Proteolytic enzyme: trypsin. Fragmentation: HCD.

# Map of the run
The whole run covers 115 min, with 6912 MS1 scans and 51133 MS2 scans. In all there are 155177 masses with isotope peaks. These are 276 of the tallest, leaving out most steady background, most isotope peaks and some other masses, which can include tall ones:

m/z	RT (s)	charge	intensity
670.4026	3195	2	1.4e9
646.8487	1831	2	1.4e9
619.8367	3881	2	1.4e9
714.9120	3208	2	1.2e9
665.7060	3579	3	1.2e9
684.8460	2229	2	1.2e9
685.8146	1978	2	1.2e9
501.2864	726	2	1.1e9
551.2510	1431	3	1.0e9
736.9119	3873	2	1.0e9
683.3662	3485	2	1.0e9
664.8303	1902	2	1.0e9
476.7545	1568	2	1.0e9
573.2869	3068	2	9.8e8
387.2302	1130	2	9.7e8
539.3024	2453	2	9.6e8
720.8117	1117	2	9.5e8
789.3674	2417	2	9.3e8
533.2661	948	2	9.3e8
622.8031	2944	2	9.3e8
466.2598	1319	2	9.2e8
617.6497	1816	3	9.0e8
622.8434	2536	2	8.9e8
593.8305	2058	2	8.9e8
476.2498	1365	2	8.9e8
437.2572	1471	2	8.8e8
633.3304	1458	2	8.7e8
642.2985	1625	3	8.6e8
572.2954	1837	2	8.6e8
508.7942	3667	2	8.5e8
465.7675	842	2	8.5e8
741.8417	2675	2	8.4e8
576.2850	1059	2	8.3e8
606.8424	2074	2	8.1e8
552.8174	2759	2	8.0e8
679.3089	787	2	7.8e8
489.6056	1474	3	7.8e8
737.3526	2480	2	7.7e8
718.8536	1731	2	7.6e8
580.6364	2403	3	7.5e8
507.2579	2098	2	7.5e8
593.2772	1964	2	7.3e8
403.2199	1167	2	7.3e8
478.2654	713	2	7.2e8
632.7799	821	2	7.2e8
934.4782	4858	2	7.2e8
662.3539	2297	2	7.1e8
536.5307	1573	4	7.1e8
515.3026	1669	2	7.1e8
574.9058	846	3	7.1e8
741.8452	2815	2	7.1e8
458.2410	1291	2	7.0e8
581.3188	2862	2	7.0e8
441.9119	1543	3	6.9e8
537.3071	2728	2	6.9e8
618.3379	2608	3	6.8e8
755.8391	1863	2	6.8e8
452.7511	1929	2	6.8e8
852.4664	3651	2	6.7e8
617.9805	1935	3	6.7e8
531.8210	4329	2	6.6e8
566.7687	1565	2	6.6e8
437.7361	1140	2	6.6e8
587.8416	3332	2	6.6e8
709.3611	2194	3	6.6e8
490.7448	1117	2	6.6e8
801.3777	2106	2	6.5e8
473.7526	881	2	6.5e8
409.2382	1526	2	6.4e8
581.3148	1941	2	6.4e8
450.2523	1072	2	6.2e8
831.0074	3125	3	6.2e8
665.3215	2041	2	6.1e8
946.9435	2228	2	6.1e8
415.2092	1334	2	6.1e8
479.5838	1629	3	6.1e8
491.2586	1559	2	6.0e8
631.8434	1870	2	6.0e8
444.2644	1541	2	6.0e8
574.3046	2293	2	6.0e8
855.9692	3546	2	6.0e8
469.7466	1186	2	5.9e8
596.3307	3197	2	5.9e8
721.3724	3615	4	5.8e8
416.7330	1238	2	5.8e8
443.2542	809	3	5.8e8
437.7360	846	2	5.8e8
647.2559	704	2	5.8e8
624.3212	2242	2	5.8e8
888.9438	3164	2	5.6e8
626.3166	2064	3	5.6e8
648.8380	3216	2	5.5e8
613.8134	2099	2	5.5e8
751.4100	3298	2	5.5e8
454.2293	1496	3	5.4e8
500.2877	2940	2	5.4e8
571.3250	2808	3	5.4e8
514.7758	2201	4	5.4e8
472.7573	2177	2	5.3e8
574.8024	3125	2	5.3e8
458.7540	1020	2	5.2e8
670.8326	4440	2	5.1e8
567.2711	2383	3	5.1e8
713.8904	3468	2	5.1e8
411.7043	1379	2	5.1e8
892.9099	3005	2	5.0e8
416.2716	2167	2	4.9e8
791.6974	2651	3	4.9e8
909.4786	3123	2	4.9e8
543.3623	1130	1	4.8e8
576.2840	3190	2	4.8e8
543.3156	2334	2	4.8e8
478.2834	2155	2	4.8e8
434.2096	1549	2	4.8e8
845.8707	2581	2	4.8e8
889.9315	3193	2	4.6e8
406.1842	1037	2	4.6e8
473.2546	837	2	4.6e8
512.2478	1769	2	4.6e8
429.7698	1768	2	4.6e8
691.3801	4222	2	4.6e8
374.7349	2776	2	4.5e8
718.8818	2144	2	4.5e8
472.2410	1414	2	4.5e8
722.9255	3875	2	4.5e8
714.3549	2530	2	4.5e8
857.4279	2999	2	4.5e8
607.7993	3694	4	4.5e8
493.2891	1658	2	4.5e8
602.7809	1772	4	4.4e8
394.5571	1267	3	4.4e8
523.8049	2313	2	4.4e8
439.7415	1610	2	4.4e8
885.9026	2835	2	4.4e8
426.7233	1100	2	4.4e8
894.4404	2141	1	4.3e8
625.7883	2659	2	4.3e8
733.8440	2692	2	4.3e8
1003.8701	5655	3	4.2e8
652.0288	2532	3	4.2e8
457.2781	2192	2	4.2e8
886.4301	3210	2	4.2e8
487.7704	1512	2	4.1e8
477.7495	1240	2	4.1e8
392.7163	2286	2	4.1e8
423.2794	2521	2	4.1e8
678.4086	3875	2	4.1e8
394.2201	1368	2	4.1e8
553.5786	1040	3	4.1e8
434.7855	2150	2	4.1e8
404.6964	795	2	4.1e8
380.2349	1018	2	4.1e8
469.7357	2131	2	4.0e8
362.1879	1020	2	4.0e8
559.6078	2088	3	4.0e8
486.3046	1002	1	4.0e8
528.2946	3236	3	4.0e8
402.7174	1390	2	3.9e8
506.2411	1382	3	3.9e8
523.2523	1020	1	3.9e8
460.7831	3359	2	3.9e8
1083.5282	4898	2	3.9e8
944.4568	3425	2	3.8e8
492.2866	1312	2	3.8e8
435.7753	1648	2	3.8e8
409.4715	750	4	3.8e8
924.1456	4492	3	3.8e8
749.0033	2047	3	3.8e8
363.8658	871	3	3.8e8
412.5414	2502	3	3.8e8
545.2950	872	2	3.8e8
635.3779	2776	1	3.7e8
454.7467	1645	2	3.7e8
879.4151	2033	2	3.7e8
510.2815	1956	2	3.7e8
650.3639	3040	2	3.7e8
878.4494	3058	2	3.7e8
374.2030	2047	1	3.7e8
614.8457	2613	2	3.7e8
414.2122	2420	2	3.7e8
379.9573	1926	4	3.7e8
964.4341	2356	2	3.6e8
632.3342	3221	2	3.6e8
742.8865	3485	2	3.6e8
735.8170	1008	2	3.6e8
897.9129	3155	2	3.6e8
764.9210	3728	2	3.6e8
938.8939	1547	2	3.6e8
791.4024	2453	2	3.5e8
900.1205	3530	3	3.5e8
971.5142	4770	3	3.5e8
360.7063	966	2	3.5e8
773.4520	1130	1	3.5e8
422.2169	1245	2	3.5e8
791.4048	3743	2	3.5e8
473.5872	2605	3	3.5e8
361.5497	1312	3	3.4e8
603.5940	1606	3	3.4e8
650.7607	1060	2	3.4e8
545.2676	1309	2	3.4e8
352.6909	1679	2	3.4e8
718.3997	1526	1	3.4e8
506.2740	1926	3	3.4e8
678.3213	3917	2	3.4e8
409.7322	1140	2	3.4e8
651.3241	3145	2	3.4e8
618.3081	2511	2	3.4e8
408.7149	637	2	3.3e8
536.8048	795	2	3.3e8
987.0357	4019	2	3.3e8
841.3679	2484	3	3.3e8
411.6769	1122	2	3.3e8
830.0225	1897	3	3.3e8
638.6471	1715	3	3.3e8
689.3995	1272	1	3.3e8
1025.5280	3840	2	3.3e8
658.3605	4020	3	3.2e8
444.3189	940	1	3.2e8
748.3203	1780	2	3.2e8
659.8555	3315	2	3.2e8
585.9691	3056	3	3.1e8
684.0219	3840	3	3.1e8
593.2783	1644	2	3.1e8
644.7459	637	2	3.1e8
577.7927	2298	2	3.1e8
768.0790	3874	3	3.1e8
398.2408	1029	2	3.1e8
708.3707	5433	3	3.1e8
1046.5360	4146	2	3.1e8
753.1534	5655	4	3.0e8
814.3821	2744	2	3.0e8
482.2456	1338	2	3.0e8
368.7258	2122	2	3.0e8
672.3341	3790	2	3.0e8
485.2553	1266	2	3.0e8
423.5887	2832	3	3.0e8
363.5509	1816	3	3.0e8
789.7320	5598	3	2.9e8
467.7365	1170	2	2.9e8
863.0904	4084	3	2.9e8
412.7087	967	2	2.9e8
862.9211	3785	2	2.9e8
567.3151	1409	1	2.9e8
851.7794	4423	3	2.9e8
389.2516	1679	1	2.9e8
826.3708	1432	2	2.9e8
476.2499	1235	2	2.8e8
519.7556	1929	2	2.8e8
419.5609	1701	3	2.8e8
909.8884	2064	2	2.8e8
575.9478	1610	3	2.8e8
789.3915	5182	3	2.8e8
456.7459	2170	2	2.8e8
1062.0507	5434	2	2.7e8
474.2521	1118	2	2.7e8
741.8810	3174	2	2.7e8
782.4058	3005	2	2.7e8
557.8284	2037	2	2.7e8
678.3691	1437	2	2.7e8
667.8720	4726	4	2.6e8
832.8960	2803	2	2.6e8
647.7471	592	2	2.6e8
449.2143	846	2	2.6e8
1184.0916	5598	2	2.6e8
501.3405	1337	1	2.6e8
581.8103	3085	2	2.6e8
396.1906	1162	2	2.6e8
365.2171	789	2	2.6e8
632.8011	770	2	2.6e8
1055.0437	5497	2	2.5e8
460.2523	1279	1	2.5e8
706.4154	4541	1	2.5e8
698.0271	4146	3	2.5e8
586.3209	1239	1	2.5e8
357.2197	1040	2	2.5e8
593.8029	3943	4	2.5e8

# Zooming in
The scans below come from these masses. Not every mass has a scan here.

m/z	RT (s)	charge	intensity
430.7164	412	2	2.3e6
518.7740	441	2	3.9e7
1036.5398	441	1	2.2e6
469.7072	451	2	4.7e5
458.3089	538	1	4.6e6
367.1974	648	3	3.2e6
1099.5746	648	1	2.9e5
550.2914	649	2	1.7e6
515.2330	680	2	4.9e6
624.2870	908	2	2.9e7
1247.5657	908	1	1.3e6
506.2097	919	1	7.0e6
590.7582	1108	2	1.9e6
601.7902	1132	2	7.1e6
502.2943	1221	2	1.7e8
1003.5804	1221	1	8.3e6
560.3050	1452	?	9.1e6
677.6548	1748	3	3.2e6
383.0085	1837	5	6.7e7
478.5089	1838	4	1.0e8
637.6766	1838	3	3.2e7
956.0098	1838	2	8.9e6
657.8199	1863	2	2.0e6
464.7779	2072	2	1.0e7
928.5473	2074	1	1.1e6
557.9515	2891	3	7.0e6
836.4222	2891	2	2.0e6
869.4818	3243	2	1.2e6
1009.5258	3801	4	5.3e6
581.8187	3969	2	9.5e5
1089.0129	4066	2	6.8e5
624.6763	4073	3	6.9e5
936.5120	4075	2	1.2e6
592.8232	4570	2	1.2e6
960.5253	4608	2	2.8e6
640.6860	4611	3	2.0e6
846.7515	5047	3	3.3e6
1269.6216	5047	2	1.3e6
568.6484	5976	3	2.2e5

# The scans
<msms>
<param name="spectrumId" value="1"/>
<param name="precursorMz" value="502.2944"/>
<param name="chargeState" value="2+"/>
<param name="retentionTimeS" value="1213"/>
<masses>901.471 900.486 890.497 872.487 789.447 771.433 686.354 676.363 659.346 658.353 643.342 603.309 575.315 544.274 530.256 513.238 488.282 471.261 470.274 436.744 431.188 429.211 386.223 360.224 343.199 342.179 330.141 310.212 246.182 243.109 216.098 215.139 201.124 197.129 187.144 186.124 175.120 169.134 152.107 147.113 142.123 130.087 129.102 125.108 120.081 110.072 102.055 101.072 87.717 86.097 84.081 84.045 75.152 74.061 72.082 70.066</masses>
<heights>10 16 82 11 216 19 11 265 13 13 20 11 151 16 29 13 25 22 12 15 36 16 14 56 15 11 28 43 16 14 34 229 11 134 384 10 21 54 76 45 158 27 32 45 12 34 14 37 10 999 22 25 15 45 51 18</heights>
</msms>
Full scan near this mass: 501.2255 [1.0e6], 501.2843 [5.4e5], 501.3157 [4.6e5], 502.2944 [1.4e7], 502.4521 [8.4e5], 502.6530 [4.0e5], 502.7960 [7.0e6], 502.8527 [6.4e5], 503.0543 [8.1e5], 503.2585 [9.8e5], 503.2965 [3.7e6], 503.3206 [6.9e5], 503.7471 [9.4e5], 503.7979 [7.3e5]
Assignment: LTLTSQNVK - 0.99
Fragment assignments: [(147.113, "y1"), (246.182, "y2"), (360.224, "y3"), (488.282, "y4"), (575.315, "y5"), (676.363, "y6"), (789.447, "y7"), (890.497, "y8"), (215.139, "b2"), (129.102, "y1-H2O"), (130.087, "y1-NH3"), (343.199, "y3-NH3"), (470.274, "y4-H2O"), (471.261, "y4-NH3"), (658.353, "y6-H2O"), (771.433, "y7-H2O"), (386.223, "y7-H2O^2"), (872.487, "y8-H2O"), (436.744, "y8-H2O^2"), (197.129, "b2-H2O"), (310.212, "b3-H2O"), (187.144, "a2"), (216.098, "int. SQ"), (243.109, "int. QN"), (330.141, "int. SQN"), (342.179, "int. QNV"), (429.211, "int. SQNV"), (431.188, "int. TSQN"), (72.082, "immonium V"), (74.061, "immonium T"), (84.045, "immonium Q-NH3"), (84.081, "immonium K-NH3"), (86.097, "immonium L/I"), (101.072, "immonium Q")]

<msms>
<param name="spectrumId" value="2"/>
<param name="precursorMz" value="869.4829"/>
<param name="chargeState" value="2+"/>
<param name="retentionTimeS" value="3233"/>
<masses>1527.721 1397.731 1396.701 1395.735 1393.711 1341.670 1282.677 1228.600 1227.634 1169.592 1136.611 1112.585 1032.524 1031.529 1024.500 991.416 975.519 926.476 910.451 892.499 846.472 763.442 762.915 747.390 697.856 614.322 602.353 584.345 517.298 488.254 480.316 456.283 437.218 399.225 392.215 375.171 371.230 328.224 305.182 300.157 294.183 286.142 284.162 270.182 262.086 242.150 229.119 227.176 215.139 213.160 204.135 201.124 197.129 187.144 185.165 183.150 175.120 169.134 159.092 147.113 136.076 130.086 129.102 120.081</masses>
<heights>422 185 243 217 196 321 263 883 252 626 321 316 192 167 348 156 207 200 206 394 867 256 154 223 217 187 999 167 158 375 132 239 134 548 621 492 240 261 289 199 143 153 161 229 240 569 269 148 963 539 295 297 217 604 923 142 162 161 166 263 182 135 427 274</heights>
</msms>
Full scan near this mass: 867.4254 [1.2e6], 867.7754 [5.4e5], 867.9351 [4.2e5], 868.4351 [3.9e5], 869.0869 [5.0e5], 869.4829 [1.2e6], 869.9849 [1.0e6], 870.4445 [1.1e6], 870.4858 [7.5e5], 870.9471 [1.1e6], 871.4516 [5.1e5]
Assignment: TLIQLGHEPFPLSTGK - 0.99
Fragment assignments: [(147.113, "y1"), (204.135, "y2"), (305.182, "y3"), (392.215, "y4"), (602.353, "y6"), (846.472, "y8"), (975.519, "y9"), (1112.585, "y10"), (1169.592, "y11"), (1282.677, "y12"), (215.139, "b2"), (328.224, "b3"), (456.283, "b4"), (763.442, "b7"), (1136.611, "b10"), (129.102, "y1-H2O"), (130.086, "y1-NH3"), (584.345, "y6-H2O"), (1393.711, "y13-NH3"), (197.129, "b2-H2O"), (187.144, "a2"), (201.124, "int. LS"), (227.176, "int. LI"), (242.150, "int. IQ"), (437.218, "int. LGHE"), (120.081, "immonium F")]
Probably mixed in: IVGEIGFNYTEEQLK (2+, m/z 870.45): b2 213.160, b3 270.182, b4 399.225, y4 517.298, y6 747.390, y7 910.451, y8 1024.500, y11 1341.670

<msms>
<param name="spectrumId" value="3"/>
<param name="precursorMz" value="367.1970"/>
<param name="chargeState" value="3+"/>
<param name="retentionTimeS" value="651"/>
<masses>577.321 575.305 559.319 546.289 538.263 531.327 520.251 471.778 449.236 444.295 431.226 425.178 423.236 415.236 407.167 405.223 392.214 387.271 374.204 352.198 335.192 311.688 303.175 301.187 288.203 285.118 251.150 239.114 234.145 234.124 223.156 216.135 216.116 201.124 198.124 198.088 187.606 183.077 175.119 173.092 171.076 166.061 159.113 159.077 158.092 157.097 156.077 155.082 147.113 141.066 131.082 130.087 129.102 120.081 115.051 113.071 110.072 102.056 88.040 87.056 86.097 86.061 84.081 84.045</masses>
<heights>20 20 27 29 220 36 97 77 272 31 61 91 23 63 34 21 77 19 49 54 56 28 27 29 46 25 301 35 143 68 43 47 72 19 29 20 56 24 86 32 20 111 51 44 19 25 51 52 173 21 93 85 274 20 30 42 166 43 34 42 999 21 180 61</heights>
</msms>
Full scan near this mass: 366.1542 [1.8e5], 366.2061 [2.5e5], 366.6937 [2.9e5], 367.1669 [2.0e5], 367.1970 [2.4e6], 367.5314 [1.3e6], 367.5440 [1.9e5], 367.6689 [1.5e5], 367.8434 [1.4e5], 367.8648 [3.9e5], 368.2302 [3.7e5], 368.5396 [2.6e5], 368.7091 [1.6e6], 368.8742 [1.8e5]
Assignment: IHTADIGGTSK - 0.99
Fragment assignments: [(147.113, "y1"), (234.145, "y2"), (335.192, "y3"), (392.214, "y4"), (449.236, "y5"), (251.150, "b2"), (352.198, "b3"), (423.236, "b4"), (538.263, "b5"), (129.102, "y1-H2O"), (130.087, "y1-NH3"), (216.135, "y2-H2O"), (374.204, "y4-H2O"), (187.606, "y4-H2O^2"), (431.226, "y5-H2O"), (216.116, "y5-H2O^2"), (405.223, "b4-H2O"), (520.251, "b5-H2O"), (223.156, "a2"), (87.056, "int. GG-CO"), (115.051, "int. GG"), (131.082, "int. GT-CO"), (141.066, "int. GT-H2O"), (155.082, "int. TA-H2O"), (159.077, "int. GT"), (173.092, "int. TA"), (239.114, "int. HT"), (425.178, "int. HTAD"), (84.081, "immonium K-NH3"), (86.097, "immonium L/I"), (88.040, "immonium D"), (110.072, "immonium H")]

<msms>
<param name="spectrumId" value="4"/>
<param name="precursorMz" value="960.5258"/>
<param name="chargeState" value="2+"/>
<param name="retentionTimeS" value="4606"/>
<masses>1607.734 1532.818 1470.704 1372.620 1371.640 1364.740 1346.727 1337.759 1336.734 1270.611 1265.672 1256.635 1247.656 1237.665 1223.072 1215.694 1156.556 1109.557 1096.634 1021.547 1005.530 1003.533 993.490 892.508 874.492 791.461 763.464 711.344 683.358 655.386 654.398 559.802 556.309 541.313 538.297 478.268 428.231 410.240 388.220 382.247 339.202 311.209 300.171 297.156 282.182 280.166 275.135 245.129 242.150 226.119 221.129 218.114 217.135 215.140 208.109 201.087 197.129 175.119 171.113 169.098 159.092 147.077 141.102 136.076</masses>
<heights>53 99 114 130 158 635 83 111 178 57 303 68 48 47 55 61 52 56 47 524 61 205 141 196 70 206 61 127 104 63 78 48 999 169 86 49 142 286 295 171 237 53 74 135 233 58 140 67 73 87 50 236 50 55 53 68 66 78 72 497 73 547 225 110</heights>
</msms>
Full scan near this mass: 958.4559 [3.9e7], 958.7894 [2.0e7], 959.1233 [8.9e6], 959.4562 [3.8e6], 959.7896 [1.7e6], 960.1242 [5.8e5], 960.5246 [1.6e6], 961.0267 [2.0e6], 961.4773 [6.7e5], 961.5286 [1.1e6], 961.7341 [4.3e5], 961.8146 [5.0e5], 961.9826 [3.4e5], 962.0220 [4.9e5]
Assignment: LWQLLHTEPFVPALGAQ - 0.99
Fragment assignments: [(147.077, "y1"), (218.114, "y2"), (275.135, "y3"), (388.220, "y4"), (556.309, "y6"), (300.171, "b2"), (428.231, "b3"), (541.313, "b4"), (654.398, "b5"), (791.461, "b6"), (892.508, "b7"), (1021.547, "b8"), (559.802, "b9^2"), (1265.672, "b10"), (1364.740, "b11"), (1532.818, "b13"), (201.087, "y2-NH3"), (874.492, "b7-H2O"), (1003.533, "b8-H2O"), (1247.656, "b10-H2O"), (1346.727, "b11-H2O"), (763.464, "a6"), (141.102, "int. PA-CO"), (169.098, "int. PA"), (171.113, "int. LG"), (197.129, "int. VP"), (217.135, "int. PF-CO"), (242.150, "int. QL"), (245.129, "int. PF"), (282.182, "int. PAL"), (339.202, "int. PALG"), (410.240, "int. PALGA"), (159.092, "immonium W")]

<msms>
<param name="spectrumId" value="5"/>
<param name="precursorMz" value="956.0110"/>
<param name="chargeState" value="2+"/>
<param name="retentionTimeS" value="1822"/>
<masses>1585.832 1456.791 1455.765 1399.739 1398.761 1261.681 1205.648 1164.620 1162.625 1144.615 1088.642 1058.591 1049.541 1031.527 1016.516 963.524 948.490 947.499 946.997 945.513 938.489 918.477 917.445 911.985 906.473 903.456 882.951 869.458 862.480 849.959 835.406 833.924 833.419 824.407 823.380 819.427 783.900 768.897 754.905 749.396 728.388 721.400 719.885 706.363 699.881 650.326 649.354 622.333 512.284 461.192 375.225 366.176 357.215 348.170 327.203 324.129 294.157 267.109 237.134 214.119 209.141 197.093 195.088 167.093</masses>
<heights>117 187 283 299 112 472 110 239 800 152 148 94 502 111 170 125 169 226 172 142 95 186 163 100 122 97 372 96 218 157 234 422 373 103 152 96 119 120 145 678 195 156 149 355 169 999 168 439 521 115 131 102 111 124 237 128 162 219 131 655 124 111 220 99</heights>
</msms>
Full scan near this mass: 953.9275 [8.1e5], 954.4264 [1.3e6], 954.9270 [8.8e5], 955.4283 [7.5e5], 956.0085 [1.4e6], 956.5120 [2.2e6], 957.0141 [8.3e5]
Assignment: VNLEGHVLTIEGHHEVK - 0.99
Fragment assignments: [(375.225, "y3"), (512.284, "y4"), (706.363, "y6"), (835.406, "y7"), (948.490, "y8"), (1049.541, "y9"), (1162.625, "y10"), (1261.681, "y11"), (1398.761, "y12"), (699.881, "y12^2"), (1455.765, "y13"), (728.388, "y13^2"), (906.473, "y16^2"), (214.119, "b2"), (327.203, "b3"), (650.326, "b6"), (749.396, "b7"), (862.480, "b8"), (963.524, "b9"), (1205.648, "b11"), (1399.739, "b13"), (768.897, "b14^2"), (833.419, "b15^2"), (882.951, "b16^2"), (357.215, "y3-H2O"), (1031.527, "y9-H2O"), (1144.615, "y10-H2O"), (622.333, "y11-H2O^2"), (719.885, "y13-NH3^2"), (783.900, "y14-H2O^2"), (197.093, "b2-NH3"), (945.513, "b9-H2O"), (1058.591, "b10-H2O"), (824.407, "b15-H2O^2"), (721.400, "a7"), (946.997, "prec-H2O^2"), (947.499, "prec-NH3^2"), (167.093, "int. GH-CO"), (195.088, "int. GH"), (209.141, "int. HV-CO"), (237.134, "int. HV"), (267.109, "int. HE"), (294.157, "int. GHV"), (324.129, "int. EGH"), (348.170, "int. HEV-H2O"), (366.176, "int. HEV"), (461.192, "int. EGHH"), (833.924, "b15^2 isotope")]

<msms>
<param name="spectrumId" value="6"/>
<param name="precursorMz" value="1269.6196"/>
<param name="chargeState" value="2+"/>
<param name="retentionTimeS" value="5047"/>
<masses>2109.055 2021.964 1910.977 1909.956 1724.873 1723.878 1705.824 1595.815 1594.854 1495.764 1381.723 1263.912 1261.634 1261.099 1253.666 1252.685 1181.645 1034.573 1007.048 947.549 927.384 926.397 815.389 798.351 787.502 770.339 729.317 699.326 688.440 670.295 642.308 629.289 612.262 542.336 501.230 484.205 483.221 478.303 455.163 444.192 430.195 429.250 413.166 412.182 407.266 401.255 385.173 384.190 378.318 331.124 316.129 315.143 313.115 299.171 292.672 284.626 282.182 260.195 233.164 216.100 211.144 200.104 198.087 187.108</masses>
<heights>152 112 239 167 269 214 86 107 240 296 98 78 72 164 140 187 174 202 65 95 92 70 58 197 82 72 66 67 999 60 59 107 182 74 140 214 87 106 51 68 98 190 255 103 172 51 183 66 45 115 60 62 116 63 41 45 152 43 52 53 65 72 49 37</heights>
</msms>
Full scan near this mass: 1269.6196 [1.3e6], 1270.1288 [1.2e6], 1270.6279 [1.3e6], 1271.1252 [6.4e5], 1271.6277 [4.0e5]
Assignment: QSDVAQWEVNEAFSC[Carbamidomethyl]VPLAFIK - 0.99
Fragment assignments: [(260.195, "y2"), (407.266, "y3"), (478.303, "y4"), (688.440, "y6"), (787.502, "y7"), (947.549, "y8"), (1034.573, "y9"), (1181.645, "y10"), (1252.685, "y11"), (1381.723, "y12"), (1495.764, "y13"), (1594.854, "y14"), (1723.878, "y15"), (1909.956, "y16"), (2109.055, "y18"), (216.100, "b2"), (331.124, "b3"), (430.195, "b4"), (501.230, "b5"), (629.289, "b6"), (198.087, "b2-H2O"), (313.115, "b3-H2O"), (412.182, "b4-H2O"), (413.166, "b4-NH3"), (483.221, "b5-H2O"), (484.205, "b5-NH3"), (612.262, "b6-NH3"), (798.351, "b7-NH3"), (926.397, "b8-H2O"), (927.384, "b8-NH3"), (1261.099, "prec-NH3^2"), (200.104, "int. AQ"), (211.144, "int. PL"), (282.182, "int. PLA"), (299.171, "int. VAQ"), (316.129, "int. WE"), (429.250, "int. PLAF"), (444.192, "int. QWE"), (542.336, "int. PLAFI"), (1724.873, "y15 isotope")]

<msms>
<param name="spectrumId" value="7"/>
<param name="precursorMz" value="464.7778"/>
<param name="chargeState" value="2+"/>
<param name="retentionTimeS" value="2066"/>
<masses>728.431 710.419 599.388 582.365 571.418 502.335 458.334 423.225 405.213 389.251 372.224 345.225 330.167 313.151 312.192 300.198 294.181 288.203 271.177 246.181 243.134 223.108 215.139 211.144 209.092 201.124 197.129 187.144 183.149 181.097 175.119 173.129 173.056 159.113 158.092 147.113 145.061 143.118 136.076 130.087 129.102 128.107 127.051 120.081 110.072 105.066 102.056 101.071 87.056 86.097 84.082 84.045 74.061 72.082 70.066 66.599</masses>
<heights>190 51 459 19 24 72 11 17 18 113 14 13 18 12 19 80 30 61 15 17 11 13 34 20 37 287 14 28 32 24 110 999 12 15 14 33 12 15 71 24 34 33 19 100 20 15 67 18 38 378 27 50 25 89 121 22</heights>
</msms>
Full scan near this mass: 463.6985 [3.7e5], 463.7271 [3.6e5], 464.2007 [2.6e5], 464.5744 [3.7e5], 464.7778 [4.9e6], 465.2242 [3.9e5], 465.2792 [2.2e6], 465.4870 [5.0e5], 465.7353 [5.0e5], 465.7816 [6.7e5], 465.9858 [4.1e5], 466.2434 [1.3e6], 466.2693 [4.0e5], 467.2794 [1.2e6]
Assignment: SIEPLTIR - 0.99
Fragment assignments: [(175.119, "y1"), (288.203, "y2"), (389.251, "y3"), (502.335, "y4"), (599.388, "y5"), (300.198, "y5^2"), (728.431, "y6"), (201.124, "b2"), (330.167, "b3"), (158.092, "y1-NH3"), (271.177, "y2-NH3"), (372.224, "y3-NH3"), (582.365, "y5-NH3"), (710.419, "y6-H2O"), (173.129, "a2"), (183.149, "int. PL-CO"), (187.144, "int. LT-CO"), (197.129, "int. LT-H2O"), (211.144, "int. PL"), (215.139, "int. LT"), (243.134, "int. IE"), (294.181, "int. PLT-H2O"), (312.192, "int. PLT"), (70.066, "immonium P"), (74.061, "immonium T"), (84.045, "immonium E-H2O"), (86.097, "immonium L/I"), (102.056, "immonium E")]

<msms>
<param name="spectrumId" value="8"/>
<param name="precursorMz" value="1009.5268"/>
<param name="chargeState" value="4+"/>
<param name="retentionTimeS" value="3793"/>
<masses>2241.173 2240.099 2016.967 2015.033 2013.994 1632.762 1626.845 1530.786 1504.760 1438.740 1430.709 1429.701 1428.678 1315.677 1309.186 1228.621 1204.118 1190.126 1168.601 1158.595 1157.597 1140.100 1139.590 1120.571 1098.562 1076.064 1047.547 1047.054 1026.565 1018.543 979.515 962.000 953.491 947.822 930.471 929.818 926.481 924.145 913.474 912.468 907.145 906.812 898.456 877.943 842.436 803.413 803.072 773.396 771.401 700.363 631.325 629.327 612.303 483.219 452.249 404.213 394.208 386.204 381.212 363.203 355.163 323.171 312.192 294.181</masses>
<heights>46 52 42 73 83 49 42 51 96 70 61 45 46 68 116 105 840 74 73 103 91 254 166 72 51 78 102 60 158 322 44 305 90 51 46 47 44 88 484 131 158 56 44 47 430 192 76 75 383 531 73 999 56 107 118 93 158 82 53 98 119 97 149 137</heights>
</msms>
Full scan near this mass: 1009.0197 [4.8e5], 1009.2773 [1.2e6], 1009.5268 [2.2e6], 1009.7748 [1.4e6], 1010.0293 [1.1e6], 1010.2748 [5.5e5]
Assignment: APPQPYQAYQQRPQGIVIGGQEPLTSAMLAAAAPQEQK selected as M+2 - 0.99
Fragment assignments: [(404.213, "y3"), (629.327, "y5"), (700.363, "y6"), (771.401, "y7"), (386.204, "y7^2"), (842.436, "y8"), (913.474, "y9"), (1026.565, "y10"), (1157.597, "y11"), (1228.621, "y12"), (1315.677, "y13"), (1626.845, "y16"), (394.208, "b4"), (912.468, "b16^2"), (962.000, "b17^2"), (1018.543, "b18^2"), (1047.054, "b19^2"), (1139.590, "b21^2"), (1204.118, "b22^2"), (1309.186, "b24^2"), (1438.740, "b27^2"), (612.303, "y5-NH3"), (1047.547, "y21-NH3^2"), (953.491, "b17-NH3^2"), (294.181, "int. PLT-H2O"), (312.192, "int. PLT"), (323.171, "int. PPQ"), (355.163, "int. QEP"), (483.219, "int. PQEQ"), (1140.100, "b21^2 isotope"), (1158.595, "y11 isotope")]

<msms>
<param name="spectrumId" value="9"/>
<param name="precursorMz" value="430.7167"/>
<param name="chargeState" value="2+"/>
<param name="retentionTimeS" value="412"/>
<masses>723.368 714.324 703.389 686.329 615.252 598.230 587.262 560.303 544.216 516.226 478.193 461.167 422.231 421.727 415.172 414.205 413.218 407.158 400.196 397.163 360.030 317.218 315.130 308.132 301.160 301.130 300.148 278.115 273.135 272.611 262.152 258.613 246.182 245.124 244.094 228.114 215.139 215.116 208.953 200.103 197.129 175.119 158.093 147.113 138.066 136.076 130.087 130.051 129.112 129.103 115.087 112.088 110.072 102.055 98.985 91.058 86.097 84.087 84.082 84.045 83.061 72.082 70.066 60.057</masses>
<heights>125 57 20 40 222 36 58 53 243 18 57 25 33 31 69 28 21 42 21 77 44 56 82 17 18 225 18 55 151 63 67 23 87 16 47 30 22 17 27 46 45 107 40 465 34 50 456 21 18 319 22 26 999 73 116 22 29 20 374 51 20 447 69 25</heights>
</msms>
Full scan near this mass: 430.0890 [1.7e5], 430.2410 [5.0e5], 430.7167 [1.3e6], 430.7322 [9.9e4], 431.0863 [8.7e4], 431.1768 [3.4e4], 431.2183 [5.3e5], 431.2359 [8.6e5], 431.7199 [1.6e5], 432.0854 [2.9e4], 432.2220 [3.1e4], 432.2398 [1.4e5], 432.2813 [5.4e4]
Assignment: HYNEAVK - 0.99
Fragment assignments: [(147.113, "y1"), (246.182, "y2"), (317.218, "y3"), (560.303, "y5"), (723.368, "y6"), (301.130, "b2"), (415.172, "b3"), (544.216, "b4"), (272.611, "b4^2"), (615.252, "b5"), (308.132, "b5^2"), (714.324, "b6"), (129.103, "y1-H2O"), (130.087, "y1-NH3"), (397.163, "b3-H2O"), (598.230, "b5-NH3"), (273.135, "a2"), (587.262, "a5"), (686.329, "a6"), (244.094, "int. NE"), (278.115, "int. YN"), (315.130, "int. NEA"), (407.158, "int. YNE"), (478.193, "int. YNEA"), (72.082, "immonium V"), (84.045, "immonium E-H2O"), (84.082, "immonium K-NH3"), (102.055, "immonium E"), (110.072, "immonium H"), (136.076, "immonium Y")]

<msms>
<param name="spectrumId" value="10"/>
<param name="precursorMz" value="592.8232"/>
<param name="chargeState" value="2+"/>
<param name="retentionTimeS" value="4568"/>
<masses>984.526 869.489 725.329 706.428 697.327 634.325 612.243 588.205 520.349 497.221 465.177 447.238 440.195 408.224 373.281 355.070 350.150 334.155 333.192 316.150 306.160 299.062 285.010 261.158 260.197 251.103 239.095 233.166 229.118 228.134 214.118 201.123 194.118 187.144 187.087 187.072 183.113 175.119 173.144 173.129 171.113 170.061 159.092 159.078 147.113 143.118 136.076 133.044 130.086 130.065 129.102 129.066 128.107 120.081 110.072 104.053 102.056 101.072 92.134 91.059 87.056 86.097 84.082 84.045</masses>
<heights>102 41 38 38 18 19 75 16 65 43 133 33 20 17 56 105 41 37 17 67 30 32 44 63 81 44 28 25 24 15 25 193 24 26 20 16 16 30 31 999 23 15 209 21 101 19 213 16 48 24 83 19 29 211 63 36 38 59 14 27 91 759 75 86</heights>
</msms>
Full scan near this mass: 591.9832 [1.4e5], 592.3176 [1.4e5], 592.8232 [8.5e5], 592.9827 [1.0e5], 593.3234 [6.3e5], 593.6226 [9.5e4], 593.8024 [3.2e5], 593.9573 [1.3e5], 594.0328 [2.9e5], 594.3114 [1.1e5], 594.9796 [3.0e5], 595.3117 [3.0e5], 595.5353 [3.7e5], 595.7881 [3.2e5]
Assignment: SLDYWFLLK - 0.99
Fragment assignments: [(147.113, "y1"), (260.197, "y2"), (373.281, "y3"), (520.349, "y4"), (706.428, "y5"), (869.489, "y6"), (984.526, "y7"), (201.123, "b2"), (316.150, "b3"), (129.102, "y1-H2O"), (130.086, "y1-NH3"), (183.113, "b2-H2O"), (173.129, "a2"), (229.118, "int. LD"), (233.166, "int. FL-CO"), (261.158, "int. FL"), (306.160, "int. WF-CO"), (334.155, "int. WF"), (350.150, "int. YW"), (447.238, "int. WFL"), (465.177, "int. DYW"), (497.221, "int. YWF"), (612.243, "int. DYWF"), (84.082, "immonium K-NH3"), (86.097, "immonium L/I"), (120.081, "immonium F"), (136.076, "immonium Y"), (159.092, "immonium W")]

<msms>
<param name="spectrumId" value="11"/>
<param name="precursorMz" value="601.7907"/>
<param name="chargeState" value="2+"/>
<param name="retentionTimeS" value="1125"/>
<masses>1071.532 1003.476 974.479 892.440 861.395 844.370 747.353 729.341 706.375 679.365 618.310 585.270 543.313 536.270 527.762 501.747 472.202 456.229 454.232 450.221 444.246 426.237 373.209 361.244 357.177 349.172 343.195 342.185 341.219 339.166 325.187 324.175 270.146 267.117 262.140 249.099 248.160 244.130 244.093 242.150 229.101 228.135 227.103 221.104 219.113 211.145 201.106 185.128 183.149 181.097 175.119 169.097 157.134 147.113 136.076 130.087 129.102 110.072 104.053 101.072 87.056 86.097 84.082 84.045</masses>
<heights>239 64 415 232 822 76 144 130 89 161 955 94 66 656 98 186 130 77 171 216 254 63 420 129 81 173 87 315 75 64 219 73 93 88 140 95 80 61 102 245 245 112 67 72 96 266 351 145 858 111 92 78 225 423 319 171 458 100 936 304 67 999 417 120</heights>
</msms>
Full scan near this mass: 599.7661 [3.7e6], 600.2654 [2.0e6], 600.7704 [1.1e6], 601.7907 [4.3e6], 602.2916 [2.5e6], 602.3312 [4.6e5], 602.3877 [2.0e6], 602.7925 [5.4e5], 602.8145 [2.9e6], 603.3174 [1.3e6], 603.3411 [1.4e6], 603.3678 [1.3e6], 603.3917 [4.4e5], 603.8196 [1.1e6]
Assignment: MPINEPATSDK - 0.99
Fragment assignments: [(147.113, "y1"), (262.140, "y2"), (349.172, "y3"), (450.221, "y4"), (618.310, "y6"), (747.353, "y7"), (861.395, "y8"), (974.479, "y9"), (1071.532, "y10"), (536.270, "y10^2"), (229.101, "b2"), (342.185, "b3"), (456.229, "b4"), (585.270, "b5"), (129.102, "y1-H2O"), (130.087, "y1-NH3"), (244.130, "y2-H2O"), (729.341, "y7-H2O"), (844.370, "y8-NH3"), (527.762, "y10-NH3^2"), (324.175, "b3-H2O"), (201.106, "a2"), (169.097, "int. PA"), (183.149, "int. PI-CO"), (211.145, "int. PI"), (227.103, "int. EP"), (228.135, "int. IN"), (244.093, "int. NE"), (270.146, "int. PAT"), (325.187, "int. PIN"), (339.166, "int. INE-H2O"), (357.177, "int. INE"), (454.232, "int. PINE"), (472.202, "int. PATSD"), (84.045, "immonium E-H2O"), (84.082, "immonium K-NH3"), (86.097, "immonium L/I"), (87.056, "immonium N"), (104.053, "immonium M")]

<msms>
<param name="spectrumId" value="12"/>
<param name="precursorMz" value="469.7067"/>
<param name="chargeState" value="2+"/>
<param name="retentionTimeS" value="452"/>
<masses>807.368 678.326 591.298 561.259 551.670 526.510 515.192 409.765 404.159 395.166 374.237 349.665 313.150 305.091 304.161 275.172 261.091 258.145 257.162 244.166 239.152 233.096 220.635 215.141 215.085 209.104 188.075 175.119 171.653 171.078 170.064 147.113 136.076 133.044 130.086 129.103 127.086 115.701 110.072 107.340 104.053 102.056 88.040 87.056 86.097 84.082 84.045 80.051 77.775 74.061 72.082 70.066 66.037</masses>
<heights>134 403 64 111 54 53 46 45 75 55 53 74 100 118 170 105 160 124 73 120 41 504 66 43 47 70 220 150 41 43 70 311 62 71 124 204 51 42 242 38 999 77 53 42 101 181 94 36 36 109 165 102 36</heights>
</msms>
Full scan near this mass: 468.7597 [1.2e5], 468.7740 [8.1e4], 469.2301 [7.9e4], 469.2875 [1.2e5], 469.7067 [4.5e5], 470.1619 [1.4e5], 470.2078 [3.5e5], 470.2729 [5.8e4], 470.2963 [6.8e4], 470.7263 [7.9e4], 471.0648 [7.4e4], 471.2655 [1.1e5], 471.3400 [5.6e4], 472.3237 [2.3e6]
Assignment: MESGC[Carbamidomethyl]VQK - 0.99
Fragment assignments: [(147.113, "y1"), (275.172, "y2"), (374.237, "y3"), (591.298, "y5"), (678.326, "y6"), (807.368, "y7"), (261.091, "b2"), (129.103, "y1-H2O"), (130.086, "y1-NH3"), (257.162, "y2-H2O"), (258.145, "y2-NH3"), (233.096, "a2"), (305.091, "int. SGC[Carbamidomethyl]"), (404.159, "int. SGC[Carbamidomethyl]V"), (72.082, "immonium V"), (84.045, "immonium E-H2O"), (84.082, "immonium K-NH3"), (102.056, "immonium E"), (104.053, "immonium M"), (133.044, "immonium C(cam)")]

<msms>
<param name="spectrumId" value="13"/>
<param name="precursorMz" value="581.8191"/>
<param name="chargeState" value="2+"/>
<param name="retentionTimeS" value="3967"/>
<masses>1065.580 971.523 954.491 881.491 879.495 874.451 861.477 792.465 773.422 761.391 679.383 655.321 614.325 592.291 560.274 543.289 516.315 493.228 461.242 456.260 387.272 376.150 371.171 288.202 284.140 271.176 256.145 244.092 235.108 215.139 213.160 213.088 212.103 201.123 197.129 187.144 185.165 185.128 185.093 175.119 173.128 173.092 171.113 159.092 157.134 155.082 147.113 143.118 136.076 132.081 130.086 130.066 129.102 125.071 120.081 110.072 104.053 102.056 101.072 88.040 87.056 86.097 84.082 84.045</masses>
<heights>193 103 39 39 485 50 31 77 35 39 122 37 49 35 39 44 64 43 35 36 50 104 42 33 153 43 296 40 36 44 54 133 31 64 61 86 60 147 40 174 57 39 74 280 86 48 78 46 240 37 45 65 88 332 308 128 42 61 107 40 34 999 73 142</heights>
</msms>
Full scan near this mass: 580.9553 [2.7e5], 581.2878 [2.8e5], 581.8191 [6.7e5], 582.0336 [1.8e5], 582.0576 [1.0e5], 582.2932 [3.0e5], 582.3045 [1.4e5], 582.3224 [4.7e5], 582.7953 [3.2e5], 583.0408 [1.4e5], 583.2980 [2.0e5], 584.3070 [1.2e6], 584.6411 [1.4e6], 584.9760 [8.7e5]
Assignment: PWSLYEVLR - 0.99
Fragment assignments: [(175.119, "y1"), (288.202, "y2"), (387.272, "y3"), (516.315, "y4"), (679.383, "y5"), (792.465, "y6"), (879.495, "y7"), (1065.580, "y8"), (284.140, "b2"), (371.171, "b3"), (271.176, "y2-NH3"), (861.477, "y7-H2O"), (256.145, "a2"), (173.128, "int. SL-CO"), (185.165, "int. VL-CO"), (201.123, "int. SL"), (213.160, "int. VL"), (493.228, "int. SLYE"), (84.045, "immonium E-H2O"), (86.097, "immonium L/I"), (102.056, "immonium E"), (136.076, "immonium Y"), (159.092, "immonium W")]

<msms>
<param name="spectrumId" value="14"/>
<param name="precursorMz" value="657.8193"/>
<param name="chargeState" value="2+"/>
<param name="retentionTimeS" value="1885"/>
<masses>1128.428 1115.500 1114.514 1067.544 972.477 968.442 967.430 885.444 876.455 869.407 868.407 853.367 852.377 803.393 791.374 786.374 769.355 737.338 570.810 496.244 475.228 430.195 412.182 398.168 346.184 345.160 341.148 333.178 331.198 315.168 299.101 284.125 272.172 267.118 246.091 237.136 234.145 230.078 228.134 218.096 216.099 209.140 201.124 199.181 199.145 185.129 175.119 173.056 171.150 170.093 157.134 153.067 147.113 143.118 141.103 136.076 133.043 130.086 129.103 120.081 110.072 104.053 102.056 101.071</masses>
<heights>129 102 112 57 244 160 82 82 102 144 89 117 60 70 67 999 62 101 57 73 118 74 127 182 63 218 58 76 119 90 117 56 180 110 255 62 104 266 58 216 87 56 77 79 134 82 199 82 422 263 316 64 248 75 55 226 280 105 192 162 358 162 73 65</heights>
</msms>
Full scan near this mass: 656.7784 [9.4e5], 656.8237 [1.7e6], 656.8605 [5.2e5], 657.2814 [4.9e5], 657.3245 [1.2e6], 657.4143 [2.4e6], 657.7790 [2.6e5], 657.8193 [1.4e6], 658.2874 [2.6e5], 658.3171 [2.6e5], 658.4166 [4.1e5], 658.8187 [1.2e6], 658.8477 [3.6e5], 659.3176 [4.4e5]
Assignment: DGGLSVPVDENGR - 0.99
Fragment assignments: [(175.119, "y1"), (346.184, "y3"), (475.228, "y4"), (786.374, "y7"), (885.444, "y8"), (972.477, "y9"), (173.056, "b2"), (230.078, "b3"), (430.195, "b5"), (769.355, "y7-NH3"), (1067.544, "y10-H2O"), (412.182, "b5-H2O"), (228.134, "int. GGL"), (315.168, "int. GGLS"), (102.056, "immonium E")]
Probably mixed in: NMVVGESVYGEK (2+, m/z 656.32): y1 147.113, b2 246.091, y3 333.178, b3 345.160, y4 496.244, y8 868.407

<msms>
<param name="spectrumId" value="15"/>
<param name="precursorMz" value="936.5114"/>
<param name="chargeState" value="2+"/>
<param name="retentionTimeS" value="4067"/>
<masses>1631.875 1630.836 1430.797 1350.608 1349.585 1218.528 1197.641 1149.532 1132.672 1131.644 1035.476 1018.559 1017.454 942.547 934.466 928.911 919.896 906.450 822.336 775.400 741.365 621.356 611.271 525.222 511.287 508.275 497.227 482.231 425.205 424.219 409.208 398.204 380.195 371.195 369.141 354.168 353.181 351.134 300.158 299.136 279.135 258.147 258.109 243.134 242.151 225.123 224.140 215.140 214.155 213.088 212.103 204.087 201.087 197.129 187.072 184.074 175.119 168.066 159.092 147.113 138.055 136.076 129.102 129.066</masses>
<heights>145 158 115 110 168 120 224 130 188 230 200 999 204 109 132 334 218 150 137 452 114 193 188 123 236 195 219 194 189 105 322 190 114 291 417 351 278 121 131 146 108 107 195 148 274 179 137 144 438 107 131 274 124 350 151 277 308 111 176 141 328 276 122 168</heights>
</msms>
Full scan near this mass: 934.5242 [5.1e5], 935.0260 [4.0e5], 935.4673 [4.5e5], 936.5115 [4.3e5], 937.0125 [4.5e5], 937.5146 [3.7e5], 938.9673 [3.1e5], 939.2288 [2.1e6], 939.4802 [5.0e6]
Assignment: QIEAGELLPNSVIVFDK - 0.99
Fragment assignments: [(147.113, "y1"), (409.208, "y3"), (508.275, "y4"), (621.356, "y5"), (1018.559, "y9"), (1131.644, "y10"), (1430.797, "y13"), (1630.836, "y15"), (242.151, "b2"), (371.195, "b3"), (741.365, "b7"), (129.102, "y1-H2O"), (224.140, "b2-H2O"), (225.123, "b2-NH3"), (353.181, "b3-H2O"), (354.168, "b3-NH3"), (424.219, "b4-H2O"), (425.205, "b4-NH3"), (482.231, "b5-NH3"), (611.271, "b6-NH3"), (214.155, "a2"), (258.109, "int. EAG"), (299.136, "int. PNS"), (300.158, "int. GEL"), (398.204, "int. PNSV"), (511.287, "int. PNSVI")]

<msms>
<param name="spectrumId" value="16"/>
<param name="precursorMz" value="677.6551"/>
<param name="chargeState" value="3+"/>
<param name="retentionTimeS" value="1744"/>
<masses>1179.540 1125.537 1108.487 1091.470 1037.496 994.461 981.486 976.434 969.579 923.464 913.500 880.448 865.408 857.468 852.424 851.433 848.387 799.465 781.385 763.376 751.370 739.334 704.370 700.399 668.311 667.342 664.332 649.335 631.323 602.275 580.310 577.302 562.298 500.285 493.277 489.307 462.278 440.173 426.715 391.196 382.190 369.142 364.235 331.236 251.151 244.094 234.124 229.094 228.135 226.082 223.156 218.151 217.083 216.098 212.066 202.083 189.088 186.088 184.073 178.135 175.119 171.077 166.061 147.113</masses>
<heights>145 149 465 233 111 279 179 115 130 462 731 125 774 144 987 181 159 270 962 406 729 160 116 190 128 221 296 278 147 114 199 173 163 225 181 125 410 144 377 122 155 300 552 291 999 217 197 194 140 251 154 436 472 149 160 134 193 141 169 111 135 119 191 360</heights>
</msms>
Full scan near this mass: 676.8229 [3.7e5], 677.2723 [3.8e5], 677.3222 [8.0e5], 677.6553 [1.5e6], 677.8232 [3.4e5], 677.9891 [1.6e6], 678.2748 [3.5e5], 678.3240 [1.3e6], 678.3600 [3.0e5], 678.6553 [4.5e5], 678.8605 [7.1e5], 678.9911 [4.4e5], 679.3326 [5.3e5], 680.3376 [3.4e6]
Assignment: LHIESSNAANENSSDMLAK - 0.99
Fragment assignments: [(147.113, "y1"), (218.151, "y2"), (331.236, "y3"), (462.278, "y4"), (577.302, "y5"), (664.332, "y6"), (751.370, "y7"), (865.408, "y8"), (994.461, "y9"), (1108.487, "y10"), (1179.540, "y11"), (251.151, "b2"), (364.235, "b3"), (493.277, "b4"), (580.310, "b5"), (667.342, "b6"), (781.385, "b7"), (391.196, "b7^2"), (852.424, "b8"), (426.715, "b8^2"), (923.464, "b9"), (1037.496, "b10"), (848.387, "y8-NH3"), (976.434, "y9-H2O"), (1091.470, "y10-NH3"), (562.298, "b5-H2O"), (649.335, "b6-H2O"), (763.376, "b7-H2O"), (382.190, "b7-H2O^2"), (223.156, "a2"), (184.073, "int. SN-H2O"), (186.088, "int. NA"), (189.088, "int. ES-CO"), (202.083, "int. SN"), (216.098, "int. NE-CO"), (217.083, "int. ES"), (226.082, "int. NE-H2O"), (244.094, "int. NE")]
Probably mixed in: NNGSTEFDLTQK (2+, m/z 677.32): b2 229.094, y4 489.307, y7 880.448, y8 981.486, y10 1125.537

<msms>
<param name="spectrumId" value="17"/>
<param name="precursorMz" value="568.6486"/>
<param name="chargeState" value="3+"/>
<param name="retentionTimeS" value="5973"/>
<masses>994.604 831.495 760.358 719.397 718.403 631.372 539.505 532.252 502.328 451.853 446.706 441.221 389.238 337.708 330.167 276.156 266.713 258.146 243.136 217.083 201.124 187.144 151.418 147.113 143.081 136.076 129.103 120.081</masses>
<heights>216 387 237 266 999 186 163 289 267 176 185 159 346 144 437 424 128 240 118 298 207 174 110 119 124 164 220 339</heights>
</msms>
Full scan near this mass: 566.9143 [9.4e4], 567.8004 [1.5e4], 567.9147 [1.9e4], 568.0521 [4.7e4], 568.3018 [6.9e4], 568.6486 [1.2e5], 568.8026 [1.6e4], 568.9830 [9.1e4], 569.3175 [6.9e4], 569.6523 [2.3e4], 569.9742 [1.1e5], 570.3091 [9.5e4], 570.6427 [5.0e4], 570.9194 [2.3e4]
Assignment: AAQNFIDLLSEIIEK - 0.99
Fragment assignments: [(147.113, "y1"), (276.156, "y2"), (389.238, "y3"), (502.328, "y4"), (631.372, "y5"), (718.403, "y6"), (831.495, "y7"), (143.081, "b2"), (532.252, "b5"), (760.358, "b7"), (129.103, "y1-H2O"), (258.146, "y2-H2O"), (201.124, "int. LS"), (217.083, "int. SE"), (243.136, "int. EI"), (330.167, "int. LSE"), (120.081, "immonium F")]

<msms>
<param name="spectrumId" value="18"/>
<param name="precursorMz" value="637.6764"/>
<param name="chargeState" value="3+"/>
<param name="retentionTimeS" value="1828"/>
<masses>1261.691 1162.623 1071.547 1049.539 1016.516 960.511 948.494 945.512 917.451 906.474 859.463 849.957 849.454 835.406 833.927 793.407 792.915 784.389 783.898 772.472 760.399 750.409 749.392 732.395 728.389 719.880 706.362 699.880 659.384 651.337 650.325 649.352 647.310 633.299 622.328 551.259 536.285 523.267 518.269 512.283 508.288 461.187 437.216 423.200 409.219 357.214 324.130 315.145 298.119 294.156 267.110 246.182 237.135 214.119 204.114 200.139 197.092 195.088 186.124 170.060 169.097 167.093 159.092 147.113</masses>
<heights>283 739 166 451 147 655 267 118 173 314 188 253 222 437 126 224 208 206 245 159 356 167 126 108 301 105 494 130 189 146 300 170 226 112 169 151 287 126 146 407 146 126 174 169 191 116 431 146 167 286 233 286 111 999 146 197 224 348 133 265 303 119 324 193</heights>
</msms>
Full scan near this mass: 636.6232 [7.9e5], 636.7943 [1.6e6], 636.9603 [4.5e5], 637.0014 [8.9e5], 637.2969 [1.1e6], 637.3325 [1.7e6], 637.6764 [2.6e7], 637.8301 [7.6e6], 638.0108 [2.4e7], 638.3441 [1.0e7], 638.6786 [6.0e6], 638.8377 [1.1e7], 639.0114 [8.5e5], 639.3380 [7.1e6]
The same neutral mass as scan 5, at another charge and at about the same time. The peaks in common include that scan's y7, y8, y9, y10, y11, y12^2, y13^2 and y16^2.
Assignment: VNLEGHVLTIEGHHEVK - 0.99
Fragment assignments: [(147.113, "y1"), (246.182, "y2"), (512.283, "y4"), (706.362, "y6"), (835.406, "y7"), (948.494, "y8"), (1049.539, "y9"), (1162.623, "y10"), (1261.691, "y11"), (699.880, "y12^2"), (728.389, "y13^2"), (792.915, "y14^2"), (849.454, "y15^2"), (906.474, "y16^2"), (214.119, "b2"), (650.325, "b6"), (749.392, "b7"), (357.214, "y3-H2O"), (719.880, "y13-NH3^2"), (197.092, "b2-NH3"), (633.299, "b6-NH3"), (945.512, "b9-H2O"), (186.124, "a2"), (622.328, "a6"), (167.093, "int. GH-CO"), (195.088, "int. GH"), (237.135, "int. HV"), (267.110, "int. HE"), (294.156, "int. GHV"), (324.130, "int. EGH"), (423.200, "int. EGHV"), (437.216, "int. LEGH"), (461.187, "int. EGHH"), (849.957, "y15^2 isotope")]

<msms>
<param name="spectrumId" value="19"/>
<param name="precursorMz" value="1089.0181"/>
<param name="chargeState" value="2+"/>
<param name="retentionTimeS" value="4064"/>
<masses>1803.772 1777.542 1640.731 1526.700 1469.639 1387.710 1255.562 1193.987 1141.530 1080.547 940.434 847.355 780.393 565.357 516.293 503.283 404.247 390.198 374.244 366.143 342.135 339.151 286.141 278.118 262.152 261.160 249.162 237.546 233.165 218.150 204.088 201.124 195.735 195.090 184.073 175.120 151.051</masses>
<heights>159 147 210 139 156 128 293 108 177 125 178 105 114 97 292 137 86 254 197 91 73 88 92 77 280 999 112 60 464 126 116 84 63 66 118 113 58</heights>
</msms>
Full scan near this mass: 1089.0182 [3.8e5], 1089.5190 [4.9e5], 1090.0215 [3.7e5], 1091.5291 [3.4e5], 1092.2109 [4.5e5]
Assignment: FLIYNGDVDTVC[Carbamidomethyl]NYLGDAK - 0.99
Fragment assignments: [(218.150, "y2"), (390.198, "y4"), (503.283, "y5"), (780.393, "y7"), (940.434, "y8"), (1255.562, "y11"), (1469.639, "y13"), (1526.700, "y14"), (1640.731, "y15"), (1803.772, "y16"), (261.160, "b2"), (374.244, "b3"), (201.124, "y2-NH3"), (233.165, "a2"), (286.141, "int. LGD")]

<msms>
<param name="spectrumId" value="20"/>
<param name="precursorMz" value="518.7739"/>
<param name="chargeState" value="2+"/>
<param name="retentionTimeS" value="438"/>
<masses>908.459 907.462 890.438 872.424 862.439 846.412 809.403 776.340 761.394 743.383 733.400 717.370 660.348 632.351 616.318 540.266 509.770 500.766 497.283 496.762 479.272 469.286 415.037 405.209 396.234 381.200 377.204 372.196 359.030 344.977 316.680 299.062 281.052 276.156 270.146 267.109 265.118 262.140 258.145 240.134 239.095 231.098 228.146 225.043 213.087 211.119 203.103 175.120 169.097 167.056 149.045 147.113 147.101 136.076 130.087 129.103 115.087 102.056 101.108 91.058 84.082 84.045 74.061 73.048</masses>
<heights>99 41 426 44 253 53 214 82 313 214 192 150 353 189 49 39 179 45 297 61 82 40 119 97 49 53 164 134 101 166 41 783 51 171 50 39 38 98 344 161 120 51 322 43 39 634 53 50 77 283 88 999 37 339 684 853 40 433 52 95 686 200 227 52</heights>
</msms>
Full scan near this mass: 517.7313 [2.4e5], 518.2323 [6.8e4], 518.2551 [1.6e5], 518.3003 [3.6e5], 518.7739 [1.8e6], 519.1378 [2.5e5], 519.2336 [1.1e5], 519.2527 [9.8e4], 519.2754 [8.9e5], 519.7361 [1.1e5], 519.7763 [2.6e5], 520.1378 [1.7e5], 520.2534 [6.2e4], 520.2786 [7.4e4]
Assignment: ARPATYTEK - 0.99
Fragment assignments: [(147.113, "y1"), (276.156, "y2"), (377.204, "y3"), (540.266, "y4"), (809.403, "y7"), (405.209, "y7^2"), (228.146, "b2"), (396.234, "b4"), (497.283, "b5"), (660.348, "b6"), (761.394, "b7"), (381.200, "b7^2"), (890.438, "b8"), (129.103, "y1-H2O"), (130.087, "y1-NH3"), (258.145, "y2-H2O"), (211.119, "b2-NH3"), (479.272, "b5-H2O"), (743.383, "b7-H2O"), (372.196, "b7-H2O^2"), (872.424, "b8-H2O"), (469.286, "a5"), (632.351, "a6"), (733.400, "a7"), (862.439, "a8"), (509.770, "prec-H2O^2"), (169.097, "int. PA"), (203.103, "int. TE-CO"), (213.087, "int. TE-H2O"), (231.098, "int. TE"), (265.118, "int. TY"), (270.146, "int. PAT"), (74.061, "immonium T"), (84.045, "immonium E-H2O"), (84.082, "immonium K-NH3"), (101.108, "immonium K"), (102.056, "immonium E"), (136.076, "immonium Y")]

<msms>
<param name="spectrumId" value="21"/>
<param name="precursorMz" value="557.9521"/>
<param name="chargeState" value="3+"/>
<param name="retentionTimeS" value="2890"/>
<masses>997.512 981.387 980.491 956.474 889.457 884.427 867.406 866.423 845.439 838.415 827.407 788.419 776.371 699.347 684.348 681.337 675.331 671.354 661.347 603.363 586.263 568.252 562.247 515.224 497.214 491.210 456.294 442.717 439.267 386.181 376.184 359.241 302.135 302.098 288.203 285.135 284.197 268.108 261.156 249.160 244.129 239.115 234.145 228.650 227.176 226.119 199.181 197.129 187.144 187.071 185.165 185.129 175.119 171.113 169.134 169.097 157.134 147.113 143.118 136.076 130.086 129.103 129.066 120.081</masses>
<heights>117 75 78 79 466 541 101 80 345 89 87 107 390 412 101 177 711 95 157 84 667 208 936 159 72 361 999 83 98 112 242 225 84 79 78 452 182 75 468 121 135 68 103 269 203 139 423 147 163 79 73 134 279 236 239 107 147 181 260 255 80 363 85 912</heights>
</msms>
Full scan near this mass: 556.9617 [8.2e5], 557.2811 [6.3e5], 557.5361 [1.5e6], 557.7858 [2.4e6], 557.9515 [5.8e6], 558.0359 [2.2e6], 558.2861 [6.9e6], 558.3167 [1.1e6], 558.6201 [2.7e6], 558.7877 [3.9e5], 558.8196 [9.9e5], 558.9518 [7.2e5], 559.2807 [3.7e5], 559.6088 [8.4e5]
Assignment: FHTEALQGLLADDNK - 0.99
Fragment assignments: [(147.113, "y1"), (261.156, "y2"), (376.184, "y3"), (491.210, "y4"), (562.247, "y5"), (675.331, "y6"), (788.419, "y7"), (845.439, "y8"), (285.135, "b2"), (386.181, "b3"), (515.224, "b4"), (586.263, "b5"), (699.347, "b6"), (827.407, "b7"), (884.427, "b8"), (442.717, "b8^2"), (997.512, "b9"), (129.103, "y1-H2O"), (130.086, "y1-NH3"), (244.129, "y2-NH3"), (956.474, "y9-NH3"), (497.214, "b4-H2O"), (568.252, "b5-H2O"), (681.337, "b6-H2O"), (866.423, "b8-H2O"), (867.406, "b8-NH3"), (980.491, "b9-NH3"), (671.354, "a6"), (143.118, "int. GL-CO"), (157.134, "int. AL-CO"), (171.113, "int. GL"), (185.129, "int. AL"), (187.071, "int. AD"), (199.181, "int. LL-CO"), (227.176, "int. LL"), (239.115, "int. HT"), (284.197, "int. GLL"), (302.098, "int. ADD"), (302.135, "int. TEA"), (120.081, "immonium F")]

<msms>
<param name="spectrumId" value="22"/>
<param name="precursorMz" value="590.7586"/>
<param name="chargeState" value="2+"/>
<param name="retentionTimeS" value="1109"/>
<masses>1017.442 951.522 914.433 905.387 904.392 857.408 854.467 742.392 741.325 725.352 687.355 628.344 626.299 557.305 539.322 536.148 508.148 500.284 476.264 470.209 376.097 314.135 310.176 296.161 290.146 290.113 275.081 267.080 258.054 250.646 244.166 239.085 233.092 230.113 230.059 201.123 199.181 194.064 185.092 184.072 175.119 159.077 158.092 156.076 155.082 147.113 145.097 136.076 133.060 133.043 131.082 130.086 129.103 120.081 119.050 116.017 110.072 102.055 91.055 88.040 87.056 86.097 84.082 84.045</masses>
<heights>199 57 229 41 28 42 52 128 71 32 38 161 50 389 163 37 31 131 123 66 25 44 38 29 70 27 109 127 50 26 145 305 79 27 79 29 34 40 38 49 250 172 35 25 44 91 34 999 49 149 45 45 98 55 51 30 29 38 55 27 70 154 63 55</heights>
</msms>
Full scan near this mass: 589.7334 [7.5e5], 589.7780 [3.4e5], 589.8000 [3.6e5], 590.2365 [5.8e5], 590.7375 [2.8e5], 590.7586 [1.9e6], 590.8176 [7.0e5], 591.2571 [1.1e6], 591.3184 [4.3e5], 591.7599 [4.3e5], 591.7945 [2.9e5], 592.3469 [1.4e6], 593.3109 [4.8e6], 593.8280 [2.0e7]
Assignment: YCGDNAGPIDR - 0.99
Fragment assignments: [(175.119, "y1"), (290.146, "y2"), (500.284, "y4"), (557.305, "y5"), (628.344, "y6"), (742.392, "y7"), (857.408, "y8"), (914.433, "y9"), (1017.442, "y10"), (267.080, "b2"), (158.092, "y1-NH3"), (725.352, "y7-NH3"), (536.148, "b5-NH3"), (239.085, "a2"), (155.082, "int. GP"), (86.097, "immonium L/I"), (87.056, "immonium N"), (88.040, "immonium D"), (136.076, "immonium Y")]

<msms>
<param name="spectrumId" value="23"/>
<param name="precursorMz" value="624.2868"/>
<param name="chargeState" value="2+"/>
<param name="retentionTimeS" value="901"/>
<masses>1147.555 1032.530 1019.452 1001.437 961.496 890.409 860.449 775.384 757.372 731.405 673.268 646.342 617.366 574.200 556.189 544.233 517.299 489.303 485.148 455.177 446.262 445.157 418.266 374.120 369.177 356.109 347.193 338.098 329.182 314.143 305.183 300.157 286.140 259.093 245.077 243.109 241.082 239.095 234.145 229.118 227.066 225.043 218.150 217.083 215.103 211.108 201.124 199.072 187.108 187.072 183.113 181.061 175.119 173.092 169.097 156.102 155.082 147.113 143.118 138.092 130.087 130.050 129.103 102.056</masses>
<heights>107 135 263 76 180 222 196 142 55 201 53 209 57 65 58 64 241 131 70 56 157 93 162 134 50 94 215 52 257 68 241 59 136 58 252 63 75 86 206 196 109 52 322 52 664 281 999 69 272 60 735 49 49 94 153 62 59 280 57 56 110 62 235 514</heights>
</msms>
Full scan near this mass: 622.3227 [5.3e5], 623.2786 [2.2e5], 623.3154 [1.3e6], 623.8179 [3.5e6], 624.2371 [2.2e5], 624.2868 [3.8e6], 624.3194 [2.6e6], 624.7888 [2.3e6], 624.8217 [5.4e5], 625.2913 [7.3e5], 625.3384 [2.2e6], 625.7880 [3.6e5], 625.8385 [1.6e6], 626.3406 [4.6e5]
Assignment: EVEDEEAVEAK - 0.99
Fragment assignments: [(147.113, "y1"), (218.150, "y2"), (347.193, "y3"), (446.262, "y4"), (517.299, "y5"), (646.342, "y6"), (775.384, "y7"), (890.409, "y8"), (1019.452, "y9"), (229.118, "b2"), (129.103, "y1-H2O"), (130.087, "y1-NH3"), (329.182, "y3-H2O"), (757.372, "y7-H2O"), (1001.437, "y9-H2O"), (211.108, "b2-H2O"), (455.177, "b4-H2O"), (102.056, "a1"), (201.124, "a2"), (217.083, "int. ED-CO"), (227.066, "int. ED-H2O"), (241.082, "int. EE-H2O"), (245.077, "int. ED"), (259.093, "int. EE"), (300.157, "int. EAV"), (356.109, "int. EDE-H2O"), (374.120, "int. EDE"), (445.157, "int. DEEA")]
Probably mixed in: VDATENQALASK (2+, m/z 623.82): b2 215.103, y2 234.145, b3 286.140, y3 305.183, y4 418.266, y5 489.303, y6 617.366, y7 731.405, y8 860.449, y9 961.496, y10 1032.530, y11 1147.555

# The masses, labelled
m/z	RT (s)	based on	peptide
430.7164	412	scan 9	HYNEAVK
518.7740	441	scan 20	ARPATYTEK
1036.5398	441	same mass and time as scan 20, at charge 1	ARPATYTEK
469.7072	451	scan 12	MESGC[Carbamidomethyl]VQK
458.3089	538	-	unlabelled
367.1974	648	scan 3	IHTADIGGTSK
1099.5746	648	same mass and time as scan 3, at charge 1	IHTADIGGTSK
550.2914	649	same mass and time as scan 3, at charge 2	IHTADIGGTSK
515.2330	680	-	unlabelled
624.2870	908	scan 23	EVEDEEAVEAK
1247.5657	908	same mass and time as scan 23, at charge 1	EVEDEEAVEAK
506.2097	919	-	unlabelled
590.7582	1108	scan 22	YCGDNAGPIDR
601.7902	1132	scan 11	MPINEPATSDK
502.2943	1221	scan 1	LTLTSQNVK
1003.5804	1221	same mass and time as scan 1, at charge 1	LTLTSQNVK
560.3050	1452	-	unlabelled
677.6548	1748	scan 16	LHIESSNAANENSSDMLAK
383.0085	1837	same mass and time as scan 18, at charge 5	VNLEGHVLTIEGHHEVK
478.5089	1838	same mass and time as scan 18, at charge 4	VNLEGHVLTIEGHHEVK
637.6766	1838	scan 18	VNLEGHVLTIEGHHEVK
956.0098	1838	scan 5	VNLEGHVLTIEGHHEVK
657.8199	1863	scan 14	DGGLSVPVDENGR
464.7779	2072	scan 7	SIEPLTIR
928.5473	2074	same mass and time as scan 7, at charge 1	SIEPLTIR
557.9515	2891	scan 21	FHTEALQGLLADDNK
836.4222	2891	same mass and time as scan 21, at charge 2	FHTEALQGLLADDNK
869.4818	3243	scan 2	TLIQLGHEPFPLSTGK
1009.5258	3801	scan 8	APPQPYQAYQQRPQGIVIGGQEPLTSAMLAAAAPQEQK selected as M+2
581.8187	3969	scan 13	PWSLYEVLR
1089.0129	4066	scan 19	FLIYNGDVDTVC[Carbamidomethyl]NYLGDAK
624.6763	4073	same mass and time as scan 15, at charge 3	QIEAGELLPNSVIVFDK
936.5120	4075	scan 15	QIEAGELLPNSVIVFDK
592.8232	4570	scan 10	SLDYWFLLK
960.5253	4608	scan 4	LWQLLHTEPFVPALGAQ
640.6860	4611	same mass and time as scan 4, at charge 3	LWQLLHTEPFVPALGAQ
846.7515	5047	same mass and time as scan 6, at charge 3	QSDVAQWEVNEAFSC[Carbamidomethyl]VPLAFIK
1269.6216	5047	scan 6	QSDVAQWEVNEAFSC[Carbamidomethyl]VPLAFIK
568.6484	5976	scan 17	AAQNFIDLLSEIIEK